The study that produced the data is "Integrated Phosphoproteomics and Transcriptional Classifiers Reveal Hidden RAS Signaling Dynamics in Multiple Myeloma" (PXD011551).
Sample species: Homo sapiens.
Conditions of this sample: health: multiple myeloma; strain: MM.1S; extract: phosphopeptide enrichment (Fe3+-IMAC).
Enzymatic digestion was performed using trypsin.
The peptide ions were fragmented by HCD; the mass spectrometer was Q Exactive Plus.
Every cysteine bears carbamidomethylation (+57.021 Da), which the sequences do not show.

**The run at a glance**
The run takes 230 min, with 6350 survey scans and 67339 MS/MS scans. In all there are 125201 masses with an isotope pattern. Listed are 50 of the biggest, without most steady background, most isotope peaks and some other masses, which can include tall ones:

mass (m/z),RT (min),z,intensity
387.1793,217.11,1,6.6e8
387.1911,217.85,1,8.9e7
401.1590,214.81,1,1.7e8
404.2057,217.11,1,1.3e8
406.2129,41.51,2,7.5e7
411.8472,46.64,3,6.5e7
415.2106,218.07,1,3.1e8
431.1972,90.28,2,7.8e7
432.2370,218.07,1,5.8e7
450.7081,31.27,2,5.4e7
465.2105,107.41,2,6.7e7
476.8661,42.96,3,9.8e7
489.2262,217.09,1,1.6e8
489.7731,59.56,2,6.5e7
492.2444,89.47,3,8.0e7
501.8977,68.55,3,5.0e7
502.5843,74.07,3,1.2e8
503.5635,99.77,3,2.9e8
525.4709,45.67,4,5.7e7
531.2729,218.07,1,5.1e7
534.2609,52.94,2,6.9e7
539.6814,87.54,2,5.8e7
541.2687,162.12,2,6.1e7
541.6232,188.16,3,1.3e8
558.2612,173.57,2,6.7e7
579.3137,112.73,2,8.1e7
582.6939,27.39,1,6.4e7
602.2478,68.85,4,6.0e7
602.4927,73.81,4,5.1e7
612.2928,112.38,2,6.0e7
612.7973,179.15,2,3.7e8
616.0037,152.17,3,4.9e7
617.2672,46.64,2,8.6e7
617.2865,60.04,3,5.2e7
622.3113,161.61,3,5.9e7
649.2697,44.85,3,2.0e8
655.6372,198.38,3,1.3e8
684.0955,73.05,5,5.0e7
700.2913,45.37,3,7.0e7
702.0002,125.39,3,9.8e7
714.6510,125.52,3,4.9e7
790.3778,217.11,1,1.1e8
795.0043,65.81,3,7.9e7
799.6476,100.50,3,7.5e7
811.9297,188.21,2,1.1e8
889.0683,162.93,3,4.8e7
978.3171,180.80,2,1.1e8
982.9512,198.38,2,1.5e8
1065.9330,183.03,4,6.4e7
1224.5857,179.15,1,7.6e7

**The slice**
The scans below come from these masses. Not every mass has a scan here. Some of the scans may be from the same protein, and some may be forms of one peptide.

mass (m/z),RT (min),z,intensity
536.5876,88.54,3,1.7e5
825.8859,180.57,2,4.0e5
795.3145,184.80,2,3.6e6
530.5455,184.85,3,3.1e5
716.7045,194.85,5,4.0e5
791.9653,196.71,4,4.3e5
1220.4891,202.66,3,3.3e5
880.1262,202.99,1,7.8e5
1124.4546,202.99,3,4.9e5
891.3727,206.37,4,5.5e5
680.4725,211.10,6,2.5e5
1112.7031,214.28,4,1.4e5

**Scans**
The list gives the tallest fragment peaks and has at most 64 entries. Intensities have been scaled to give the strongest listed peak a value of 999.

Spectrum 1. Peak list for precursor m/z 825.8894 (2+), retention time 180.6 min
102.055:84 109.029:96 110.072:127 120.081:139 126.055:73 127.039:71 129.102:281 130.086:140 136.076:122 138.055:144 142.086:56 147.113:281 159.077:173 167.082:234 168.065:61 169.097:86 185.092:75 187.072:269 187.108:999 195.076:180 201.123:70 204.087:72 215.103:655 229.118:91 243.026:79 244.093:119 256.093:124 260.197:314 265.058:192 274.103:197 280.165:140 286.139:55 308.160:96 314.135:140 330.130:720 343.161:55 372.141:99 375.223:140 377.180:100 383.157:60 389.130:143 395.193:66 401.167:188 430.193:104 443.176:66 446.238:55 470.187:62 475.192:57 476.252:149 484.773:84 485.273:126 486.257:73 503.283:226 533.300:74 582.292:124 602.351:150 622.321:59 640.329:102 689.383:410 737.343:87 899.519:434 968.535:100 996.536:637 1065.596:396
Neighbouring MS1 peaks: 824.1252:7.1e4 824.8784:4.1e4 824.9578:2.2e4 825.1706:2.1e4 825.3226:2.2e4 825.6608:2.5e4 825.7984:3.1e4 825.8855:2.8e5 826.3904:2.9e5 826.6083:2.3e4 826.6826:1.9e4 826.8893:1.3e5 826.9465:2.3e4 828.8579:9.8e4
Top candidate: DVDASPS(ph)PLSVQDLK, probability 99%
Marked peaks: 147.113 -> y1 +K; 260.197 -> y2 +L; 375.223 -> y3 +D; 503.283 -> y4 +Q; 602.351 -> y5 +V; 689.383 -> y6 +S; 899.519 -> y8 +PL; 582.292 -> y10++ +PS(ph); 215.103 -> b2 +DV; 330.130 -> b3 +D; 401.167 -> b4 +A; 129.102 -> y1-H2O; 130.086 -> y1-NH3; 485.273 -> y4-H2O; 486.257 -> y4-NH3; 968.535 -> y9-H3PO4; 484.773 -> y9-H3PO4++; 1065.596 -> y10-H3PO4; 533.300 -> y10-H3PO4++; 383.157 -> b4-H2O; 470.187 -> b5-H2O; 187.108 -> a2; 159.077 -> internal AS; 167.082 -> internal SP-H2O; 185.092 -> internal SP; 187.072 -> internal DA; 201.123 -> internal LS; 229.118 -> internal DL; 244.093 -> internal QD; 256.093 -> internal DAS-H2O; 265.058 -> internal PS(ph); 274.103 -> internal DAS; 286.139 -> internal VDA; 343.161 -> internal VQD; 430.193 -> internal SVQD; 475.192 -> internal PS(ph)PL; 640.329 -> internal PLSVQD

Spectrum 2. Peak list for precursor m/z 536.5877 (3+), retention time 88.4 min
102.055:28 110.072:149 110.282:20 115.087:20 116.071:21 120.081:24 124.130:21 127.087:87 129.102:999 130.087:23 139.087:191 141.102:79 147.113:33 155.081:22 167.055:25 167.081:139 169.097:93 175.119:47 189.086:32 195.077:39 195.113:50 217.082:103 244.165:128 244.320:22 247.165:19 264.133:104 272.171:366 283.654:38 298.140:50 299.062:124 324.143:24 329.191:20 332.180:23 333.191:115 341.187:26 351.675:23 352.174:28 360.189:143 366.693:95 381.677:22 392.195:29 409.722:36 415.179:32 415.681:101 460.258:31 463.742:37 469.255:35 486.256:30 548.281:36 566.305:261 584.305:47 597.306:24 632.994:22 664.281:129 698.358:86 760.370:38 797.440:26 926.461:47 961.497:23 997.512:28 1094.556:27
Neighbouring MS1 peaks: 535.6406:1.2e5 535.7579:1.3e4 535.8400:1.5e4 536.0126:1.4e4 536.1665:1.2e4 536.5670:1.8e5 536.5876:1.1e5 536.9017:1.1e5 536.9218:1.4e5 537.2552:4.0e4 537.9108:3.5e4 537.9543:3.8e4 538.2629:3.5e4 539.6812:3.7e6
Top candidate: KSYDDAESLKT(ph)LR isolated at M+2, probability 20%; KSYDDAES(ph)LKTLR isolated at M+2, probability 10%; something unlisted, probability 70%
Marked peaks for the leading candidate: 175.119 -> y1 +R; 597.306 -> y4 +KT(ph)L; 797.440 -> y6 +SL; 926.461 -> y7 +E; 463.742 -> y7++; 997.512 -> y8 +A; 102.055 -> E immonium

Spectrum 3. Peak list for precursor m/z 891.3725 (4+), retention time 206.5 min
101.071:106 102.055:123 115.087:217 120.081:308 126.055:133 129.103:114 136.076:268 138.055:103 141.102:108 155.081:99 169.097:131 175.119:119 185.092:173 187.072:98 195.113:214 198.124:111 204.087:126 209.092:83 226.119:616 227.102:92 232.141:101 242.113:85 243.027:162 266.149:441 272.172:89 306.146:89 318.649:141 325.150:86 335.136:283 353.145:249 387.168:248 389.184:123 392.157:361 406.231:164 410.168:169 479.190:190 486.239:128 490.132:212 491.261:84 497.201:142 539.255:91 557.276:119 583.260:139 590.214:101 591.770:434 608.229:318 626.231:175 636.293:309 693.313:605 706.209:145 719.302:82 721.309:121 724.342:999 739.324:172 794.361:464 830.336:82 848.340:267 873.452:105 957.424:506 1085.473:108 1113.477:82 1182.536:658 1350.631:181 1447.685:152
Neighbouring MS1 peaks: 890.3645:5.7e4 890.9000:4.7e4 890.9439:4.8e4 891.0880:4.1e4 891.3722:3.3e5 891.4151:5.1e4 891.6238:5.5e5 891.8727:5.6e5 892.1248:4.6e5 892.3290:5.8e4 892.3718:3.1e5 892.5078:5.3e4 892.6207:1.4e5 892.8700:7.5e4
Top candidate: (pyro)-QAS(ph)TGSELCSPSPGSGSFGEEPPAPQYTGPFCGR, probability 55%; (pyro)-QAST(ph)GSELCSPSPGSGSFGEEPPAPQYTGPFCGR, probability 30%; something unlisted, probability 15%
Marked peaks for the leading candidate: 175.119 -> y1 +R; 232.141 -> y2 +G; 636.293 -> y5 +PFC; 318.649 -> y5++; 693.313 -> y6 +G; 794.361 -> y7 +T; 957.424 -> y8 +Y; 1085.473 -> y9 +Q; 1182.536 -> y10 +P; 591.770 -> y10++; 1350.631 -> y12 +PA; 1447.685 -> y13 +P; 724.342 -> y13++; 583.260 -> y10-NH3++; 353.145 -> b4-H3PO4; 410.168 -> b5-H3PO4; 490.132 -> b5-H2O; 497.201 -> b6-H3PO4; 706.209 -> b7-H2O; 739.324 -> b8-H3PO4; 155.081 -> a2; 141.102 -> internal PA-CO; 169.097 -> internal PA; 185.092 -> internal SP; 187.072 -> internal GE; 195.113 -> internal PP; 198.124 -> internal PQ-CO; 209.092 -> internal EP-H2O; 226.119 -> internal PQ; 227.102 -> internal EP; 242.113 -> internal SPG; 266.149 -> internal PPA; 389.184 -> internal PQY; 491.261 -> internal PPAPQ; 557.276 -> internal PAPQY; 101.071 -> Q immonium; 102.055 -> E immonium; 120.081 -> F immonium; 136.076 -> Y immonium

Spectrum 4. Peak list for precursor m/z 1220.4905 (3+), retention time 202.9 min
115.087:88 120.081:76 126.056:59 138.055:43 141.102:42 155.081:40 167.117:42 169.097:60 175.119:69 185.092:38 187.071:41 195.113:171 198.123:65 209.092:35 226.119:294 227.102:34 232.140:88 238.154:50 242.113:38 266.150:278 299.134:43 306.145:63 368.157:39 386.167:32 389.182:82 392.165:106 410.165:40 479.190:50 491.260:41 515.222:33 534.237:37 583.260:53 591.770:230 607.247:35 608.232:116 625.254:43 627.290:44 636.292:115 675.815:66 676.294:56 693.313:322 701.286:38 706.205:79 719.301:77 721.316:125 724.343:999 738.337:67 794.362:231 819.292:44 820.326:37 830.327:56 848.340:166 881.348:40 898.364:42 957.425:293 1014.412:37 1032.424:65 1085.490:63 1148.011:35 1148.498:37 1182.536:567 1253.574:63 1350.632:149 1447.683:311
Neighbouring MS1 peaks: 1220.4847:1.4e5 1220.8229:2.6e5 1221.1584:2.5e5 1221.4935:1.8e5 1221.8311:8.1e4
Top candidate: QAS(ph)TGSELCS(ph)PSPGSGSFGEEPPAPQYTGPFCGR, probability 15%; QASTGS(ph)ELCS(ph)PSPGSGSFGEEPPAPQYTGPFCGR, probability 15%; QAS(ph)TGSELCSPS(ph)PGSGSFGEEPPAPQYTGPFCGR, probability 10%; QASTGS(ph)ELCSPS(ph)PGSGSFGEEPPAPQYTGPFCGR, probability 10%; something unlisted, probability 50%
Marked peaks for the leading candidate: 175.119 -> y1 +R; 232.140 -> y2 +G; 636.292 -> y5 +PFC; 693.313 -> y6 +G; 794.362 -> y7 +T; 957.425 -> y8 +Y; 1085.490 -> y9 +Q; 1182.536 -> y10 +P; 591.770 -> y10++; 1253.574 -> y11 +A; 627.290 -> y11++; 1350.632 -> y12 +P; 675.815 -> y12++; 1447.683 -> y13 +P; 724.343 -> y13++; 1148.011 -> y22++; 676.294 -> y6-NH3; 534.237 -> y9-H2O++; 583.260 -> y10-NH3++; 141.102 -> internal PA-CO; 155.081 -> internal PG; 167.117 -> internal PP-CO; 169.097 -> internal PA; 185.092 -> internal PS; 187.071 -> internal GE; 195.113 -> internal PP; 198.123 -> internal PQ-CO; 209.092 -> internal EP-H2O; 226.119 -> internal PQ; 227.102 -> internal EP; 242.113 -> internal SPG; 266.150 -> internal PPA; 299.134 -> internal PGSG; 386.167 -> internal PGSGS; 389.182 -> internal PQY; 491.260 -> internal PPAPQ; 120.081 -> F immonium

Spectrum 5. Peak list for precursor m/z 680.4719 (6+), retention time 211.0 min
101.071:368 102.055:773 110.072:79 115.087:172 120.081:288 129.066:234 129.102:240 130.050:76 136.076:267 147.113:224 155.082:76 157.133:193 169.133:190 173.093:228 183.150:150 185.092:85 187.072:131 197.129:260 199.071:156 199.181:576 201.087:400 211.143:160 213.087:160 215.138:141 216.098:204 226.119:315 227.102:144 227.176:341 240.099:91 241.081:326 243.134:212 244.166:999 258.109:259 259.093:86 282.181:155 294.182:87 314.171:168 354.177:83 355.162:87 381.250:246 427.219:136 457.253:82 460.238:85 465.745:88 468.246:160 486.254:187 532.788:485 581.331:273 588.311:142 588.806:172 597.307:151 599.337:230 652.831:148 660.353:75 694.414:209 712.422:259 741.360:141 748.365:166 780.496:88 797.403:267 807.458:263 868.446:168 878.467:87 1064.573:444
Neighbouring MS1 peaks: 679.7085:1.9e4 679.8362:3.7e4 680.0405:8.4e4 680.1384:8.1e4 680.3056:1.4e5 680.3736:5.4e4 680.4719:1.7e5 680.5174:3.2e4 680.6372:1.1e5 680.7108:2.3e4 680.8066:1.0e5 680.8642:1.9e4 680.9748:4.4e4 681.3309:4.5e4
Top candidate: LLTAAELLLDYDT(ph)GS(ph)EEAEEGAESSQEPVAHTVSEPK isolated at M+2, probability 25%; LLTAAELLLDY(ph)DTGS(ph)EEAEEGAESSQEPVAHTVSEPK isolated at M+2, probability 15%; LLTAAELLLDYDTGS(ph)EEAEEGAES(ph)SQEPVAHTVSEPK isolated at M+2, probability 10%; LLTAAELLLDY(ph)DT(ph)GSEEAEEGAESSQEPVAHTVSEPK isolated at M+2, probability 10%; something unlisted, probability 40%
Marked peaks for the leading candidate: 147.113 -> y1 +K; 244.166 -> y2 +P; 460.238 -> y4 +SE; 660.353 -> y6 +TV; 797.403 -> y7 +H; 868.446 -> y8 +A; 1064.573 -> y10 +PV; 532.788 -> y10++; 597.307 -> y11++ +E; 748.365 -> y14++ +SSQ; 227.176 -> b2 +LL; 599.337 -> b6; 712.422 -> b7 +L; 129.102 -> y1-H2O; 588.311 -> y11-H2O++; 588.806 -> y11-NH3++; 652.831 -> y12-NH3++; 381.250 -> b4-H2O; 581.331 -> b6-H2O; 694.414 -> b7-H2O; 199.181 -> a2; 129.066 -> internal GA; 155.082 -> internal TA-H2O; 169.133 -> internal PV-CO; 173.093 -> internal TA; 187.072 -> internal EG; 197.129 -> internal PV; 201.087 -> internal AE; 215.138 -> internal LT; 216.098 -> internal SQ; 227.102 -> internal EP; 240.099 -> internal QE-H2O; 241.081 -> internal EE-H2O; 243.134 -> internal EL; 258.109 -> internal QE; 259.093 -> internal EE; 314.171 -> internal AEL; 355.162 -> internal QEP; 101.071 -> Q immonium; 102.055 -> E immonium; 110.072 -> H immonium; 136.076 -> Y immonium

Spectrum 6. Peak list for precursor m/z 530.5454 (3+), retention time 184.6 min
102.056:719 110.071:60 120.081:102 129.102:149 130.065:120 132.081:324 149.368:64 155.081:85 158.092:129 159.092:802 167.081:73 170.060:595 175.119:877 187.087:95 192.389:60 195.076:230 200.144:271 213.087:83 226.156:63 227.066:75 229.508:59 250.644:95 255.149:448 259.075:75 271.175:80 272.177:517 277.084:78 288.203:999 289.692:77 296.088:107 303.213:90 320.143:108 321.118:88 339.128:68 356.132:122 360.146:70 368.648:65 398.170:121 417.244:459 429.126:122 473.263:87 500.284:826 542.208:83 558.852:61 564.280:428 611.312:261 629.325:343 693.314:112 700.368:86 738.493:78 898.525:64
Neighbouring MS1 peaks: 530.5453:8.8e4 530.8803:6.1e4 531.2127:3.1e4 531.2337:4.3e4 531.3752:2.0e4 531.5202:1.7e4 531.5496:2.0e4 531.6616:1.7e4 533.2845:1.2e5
Top candidate: WLDES(ph)DAEM(ox)ELR, probability 90%
Marked peaks: 175.119 -> y1 +R; 288.203 -> y2 +L; 417.244 -> y3 +E; 564.280 -> y4 +M(ox); 693.314 -> y5 +E; 158.092 -> y1-NH3; 271.175 -> y2-NH3; 500.284 -> y4-CH4SO; 629.325 -> y5-CH4SO; 272.177 -> a2; 102.056 -> E immonium; 159.092 -> W immonium

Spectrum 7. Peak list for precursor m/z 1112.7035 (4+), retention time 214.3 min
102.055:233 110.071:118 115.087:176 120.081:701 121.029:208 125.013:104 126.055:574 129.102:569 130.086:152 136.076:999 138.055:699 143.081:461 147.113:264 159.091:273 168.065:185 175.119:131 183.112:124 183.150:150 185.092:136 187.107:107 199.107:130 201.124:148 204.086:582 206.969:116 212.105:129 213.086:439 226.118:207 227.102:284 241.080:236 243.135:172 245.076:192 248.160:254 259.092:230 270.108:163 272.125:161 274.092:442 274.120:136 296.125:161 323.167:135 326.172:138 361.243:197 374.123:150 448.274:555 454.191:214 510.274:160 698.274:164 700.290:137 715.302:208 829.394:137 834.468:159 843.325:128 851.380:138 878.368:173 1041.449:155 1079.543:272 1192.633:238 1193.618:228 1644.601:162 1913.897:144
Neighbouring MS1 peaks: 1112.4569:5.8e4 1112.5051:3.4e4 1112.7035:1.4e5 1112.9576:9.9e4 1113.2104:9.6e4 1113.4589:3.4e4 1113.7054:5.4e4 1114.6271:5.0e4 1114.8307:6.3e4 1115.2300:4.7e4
Top candidate: none found

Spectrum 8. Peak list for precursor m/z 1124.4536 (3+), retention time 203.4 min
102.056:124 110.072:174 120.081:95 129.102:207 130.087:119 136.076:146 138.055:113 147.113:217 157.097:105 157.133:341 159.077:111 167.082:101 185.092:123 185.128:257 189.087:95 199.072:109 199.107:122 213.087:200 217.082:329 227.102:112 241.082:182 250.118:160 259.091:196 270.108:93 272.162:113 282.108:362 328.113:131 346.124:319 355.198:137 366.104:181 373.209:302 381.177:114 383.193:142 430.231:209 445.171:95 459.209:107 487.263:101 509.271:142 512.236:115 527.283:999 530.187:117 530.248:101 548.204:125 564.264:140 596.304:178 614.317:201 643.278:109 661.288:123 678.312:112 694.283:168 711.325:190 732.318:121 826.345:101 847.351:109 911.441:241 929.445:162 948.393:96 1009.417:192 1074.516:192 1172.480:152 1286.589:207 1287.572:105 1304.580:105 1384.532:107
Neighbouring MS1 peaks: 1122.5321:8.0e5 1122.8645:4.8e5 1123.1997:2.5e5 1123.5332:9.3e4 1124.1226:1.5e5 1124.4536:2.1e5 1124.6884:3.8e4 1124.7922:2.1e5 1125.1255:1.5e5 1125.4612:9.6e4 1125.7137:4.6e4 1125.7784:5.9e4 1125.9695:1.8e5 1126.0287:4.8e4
Top candidate: ALSEEMADTLEEGSASPTS(ph)PDYSLDS(ph)PGPEK isolated at M+1, probability 75%; ALSEEMADTLEEGSASPT(ph)SPDYSLDS(ph)PGPEK isolated at M+1, probability 10%; ALSEEMADTLEEGSAS(ph)PTSPDYSLDS(ph)PGPEK isolated at M+1, probability 10%
Marked peaks for the leading candidate: 147.113 -> y1 +K; 373.209 -> y3 +PE; 430.231 -> y4 +G; 527.283 -> y5 +P; 694.283 -> y6 +S(ph); 1009.417 -> y9 +SLD; 1172.480 -> y10 +Y; 185.128 -> b2 +AL; 272.162 -> b3 +S; 530.248 -> b5 +EE; 661.288 -> b6 +M; 732.318 -> b7 +A; 847.351 -> b8 +D; 948.393 -> b9 +T; 129.102 -> y1-H2O; 130.087 -> y1-NH3; 355.198 -> y3-H2O; 509.271 -> y5-H2O; 596.304 -> y6-H3PO4; 711.325 -> y7-H3PO4; 911.441 -> y9-H3PO4; 1074.516 -> y10-H3PO4; 1286.589 -> y12-H3PO4; 826.345 -> y15-H3PO4++; 383.193 -> b4-H2O; 512.236 -> b5-H2O; 643.278 -> b6-H2O; 157.133 -> a2; 157.097 -> internal SP-CO; 159.077 -> internal SA; 167.082 -> internal SP-H2O; 185.092 -> internal SP; 189.087 -> internal SE-CO; 199.072 -> internal SE-H2O; 199.107 -> internal PT; 213.087 -> internal PD; 217.082 -> internal SE; 227.102 -> internal PE; 241.082 -> internal EE-H2O; 259.091 -> internal EE; 328.113 -> internal SEE-H2O; 346.124 -> internal SEE; 366.104 -> internal PTS(ph); 381.177 -> internal PGPE; 459.209 -> internal LSEE; 102.056 -> E immonium; 136.076 -> Y immonium

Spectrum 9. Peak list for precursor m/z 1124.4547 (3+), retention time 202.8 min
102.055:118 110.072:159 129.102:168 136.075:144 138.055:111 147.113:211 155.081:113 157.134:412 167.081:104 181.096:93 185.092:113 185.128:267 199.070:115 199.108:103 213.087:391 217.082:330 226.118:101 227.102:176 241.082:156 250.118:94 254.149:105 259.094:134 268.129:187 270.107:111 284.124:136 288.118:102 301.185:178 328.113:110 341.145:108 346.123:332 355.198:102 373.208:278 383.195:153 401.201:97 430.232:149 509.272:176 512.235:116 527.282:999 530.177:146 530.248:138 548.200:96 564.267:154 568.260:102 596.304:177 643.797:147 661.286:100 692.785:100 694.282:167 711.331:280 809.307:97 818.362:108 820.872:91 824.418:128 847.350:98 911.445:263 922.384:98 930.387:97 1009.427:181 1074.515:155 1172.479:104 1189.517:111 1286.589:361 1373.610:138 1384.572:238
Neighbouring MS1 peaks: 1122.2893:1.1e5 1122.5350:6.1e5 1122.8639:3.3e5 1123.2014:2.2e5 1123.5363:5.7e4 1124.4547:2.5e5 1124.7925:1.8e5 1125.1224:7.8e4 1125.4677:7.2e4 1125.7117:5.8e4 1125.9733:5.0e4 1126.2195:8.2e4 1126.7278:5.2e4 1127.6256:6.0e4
Top candidate: ALSEEMADTLEEGSAS(ph)PTSPDYSLDS(ph)PGPEK isolated at M+1, probability 70%; ALSEEMADTLEEGS(ph)ASPTSPDYSLDS(ph)PGPEK isolated at M+1, probability 15%; ALSEEMADT(ph)LEEGSASPTSPDYSLDS(ph)PGPEK isolated at M+1, probability 10%; ALSEEMADTLEEGSASPTS(ph)PDYSLDS(ph)PGPEK isolated at M+1, probability 5%
Marked peaks for the leading candidate: 147.113 -> y1 +K; 373.208 -> y3 +PE; 430.232 -> y4 +G; 527.282 -> y5 +P; 694.282 -> y6 +S(ph); 809.307 -> y7 +D; 922.384 -> y8 +L; 1009.427 -> y9 +S; 1172.479 -> y10 +Y; 1384.572 -> y12 +PD; 692.785 -> y12++; 185.128 -> b2 +AL; 401.201 -> b4 +SE; 530.248 -> b5 +E; 661.286 -> b6 +M; 847.350 -> b8 +AD; 129.102 -> y1-H2O; 355.198 -> y3-H2O; 509.272 -> y5-H2O; 596.304 -> y6-H3PO4; 711.331 -> y7-H3PO4; 824.418 -> y8-H3PO4; 911.445 -> y9-H3PO4; 1074.515 -> y10-H3PO4; 1286.589 -> y12-H3PO4; 643.797 -> y12-H3PO4++; 1373.610 -> y13-H3PO4; 254.149 -> b3-H2O; 383.195 -> b4-H2O; 512.235 -> b5-H2O; 930.387 -> b9-H2O; 157.134 -> a2; 155.081 -> internal PG; 167.081 -> internal SP-H2O; 181.096 -> internal PT-H2O; 185.092 -> internal SP; 199.070 -> internal SE-H2O; 199.108 -> internal PT; 213.087 -> internal PD; 217.082 -> internal SE; 227.102 -> internal PE; 241.082 -> internal EE-H2O; 259.094 -> internal EE; 270.107 -> internal ADT-H2O; 284.124 -> internal GPE; 288.118 -> internal ADT; 328.113 -> internal SEE-H2O; 346.123 -> internal SEE; 102.055 -> E immonium; 136.075 -> Y immonium

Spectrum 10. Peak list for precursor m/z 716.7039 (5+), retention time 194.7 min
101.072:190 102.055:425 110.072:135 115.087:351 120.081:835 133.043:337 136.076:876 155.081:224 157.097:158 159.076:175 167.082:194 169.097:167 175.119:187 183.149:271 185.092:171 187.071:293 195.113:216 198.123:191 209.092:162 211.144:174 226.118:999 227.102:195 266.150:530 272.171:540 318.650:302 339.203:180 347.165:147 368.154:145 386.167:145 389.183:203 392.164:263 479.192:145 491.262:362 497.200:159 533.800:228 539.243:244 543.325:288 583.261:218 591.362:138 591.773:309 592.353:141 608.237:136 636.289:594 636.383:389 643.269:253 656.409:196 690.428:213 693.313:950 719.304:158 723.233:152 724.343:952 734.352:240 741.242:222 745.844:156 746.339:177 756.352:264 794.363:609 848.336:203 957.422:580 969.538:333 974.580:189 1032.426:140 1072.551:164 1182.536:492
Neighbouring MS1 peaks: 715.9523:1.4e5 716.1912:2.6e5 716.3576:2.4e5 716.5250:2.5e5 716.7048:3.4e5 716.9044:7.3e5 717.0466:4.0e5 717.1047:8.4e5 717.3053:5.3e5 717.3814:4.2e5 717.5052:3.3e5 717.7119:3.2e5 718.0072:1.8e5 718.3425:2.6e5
Top candidate: QAS(ph)TGSELCSPSPGSGSFGEEPPAPQYTGPFCGR, probability 40%; QAST(ph)GSELCSPSPGSGSFGEEPPAPQYTGPFCGR, probability 25%; QASTGS(ph)ELCSPSPGSGSFGEEPPAPQYTGPFCGR, probability 10%; QASTGSELCSPS(ph)PGSGSFGEEPPAPQYTGPFCGR, probability 5%; something unlisted, probability 20%
Marked peaks for the leading candidate: 175.119 -> y1 +R; 392.164 -> y3 +CG; 539.243 -> y4 +F; 636.289 -> y5 +P; 318.650 -> y5++; 693.313 -> y6 +G; 347.165 -> y6++; 794.363 -> y7 +T; 957.422 -> y8 +Y; 1182.536 -> y10 +PQ; 591.773 -> y10++; 724.343 -> y13++ +PPA; 741.242 -> b7; 583.261 -> y10-NH3++; 643.269 -> b7-H3PO4; 723.233 -> b7-H2O; 756.352 -> b8-H3PO4; 101.072 -> a1; 155.081 -> internal PG; 157.097 -> internal SP-CO; 159.076 -> internal TG; 167.082 -> internal SP-H2O; 169.097 -> internal PA; 185.092 -> internal SP; 187.071 -> internal GE; 195.113 -> internal PP; 198.123 -> internal PQ-CO; 209.092 -> internal EP-H2O; 226.118 -> internal PQ; 227.102 -> internal EP; 266.150 -> internal PPA; 386.167 -> internal PGSGS; 389.183 -> internal PQY; 491.262 -> internal PPAPQ; 102.055 -> E immonium; 120.081 -> F immonium; 133.043 -> C(cam) immonium; 136.076 -> Y immonium

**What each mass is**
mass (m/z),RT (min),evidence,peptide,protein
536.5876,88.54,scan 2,KSYDDAESLKT(ph)LR isolated at M+2 (only a guess),"TOP2B, if the peptide is right"
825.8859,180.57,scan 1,DVDASPS(ph)PLSVQDLK,SUGP1
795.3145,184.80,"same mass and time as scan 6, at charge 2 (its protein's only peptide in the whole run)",WLDES(ph)DAEM(ox)ELR,HACD3 (rests on one peptide)
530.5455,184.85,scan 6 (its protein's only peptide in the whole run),WLDES(ph)DAEM(ox)ELR,HACD3 (rests on one peptide)
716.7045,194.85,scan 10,QAS(ph)TGSELCSPSPGSGSFGEEPPAPQYTGPFCGR (site uncertain),SASH3
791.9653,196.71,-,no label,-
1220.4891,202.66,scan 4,QAS(ph)TGSELCS(ph)PSPGSGSFGEEPPAPQYTGPFCGR (only a guess),"SASH3, if the peptide is right"
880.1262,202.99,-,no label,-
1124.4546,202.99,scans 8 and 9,ALSEEMADTLEEGSASPTS(ph)PDYSLDS(ph)PGPEK isolated at M+1 (site uncertain),SASH3
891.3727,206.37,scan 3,(pyro)-QAS(ph)TGSELCSPSPGSGSFGEEPPAPQYTGPFCGR (site uncertain),SASH3
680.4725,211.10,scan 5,LLTAAELLLDYDT(ph)GS(ph)EEAEEGAESSQEPVAHTVSEPK isolated at M+2 (only a guess),"SASH3, if the peptide is right"
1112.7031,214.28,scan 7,no label,-

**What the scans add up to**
- Scans 3, 8, 9 and 10: 2 peptides of SAM and SH3 domain-containing protein 3 (SASH3, O75995). These scans cover residues 95-125 and 144-177 of its 380 residues. Scans 4 and 5 may belong here too.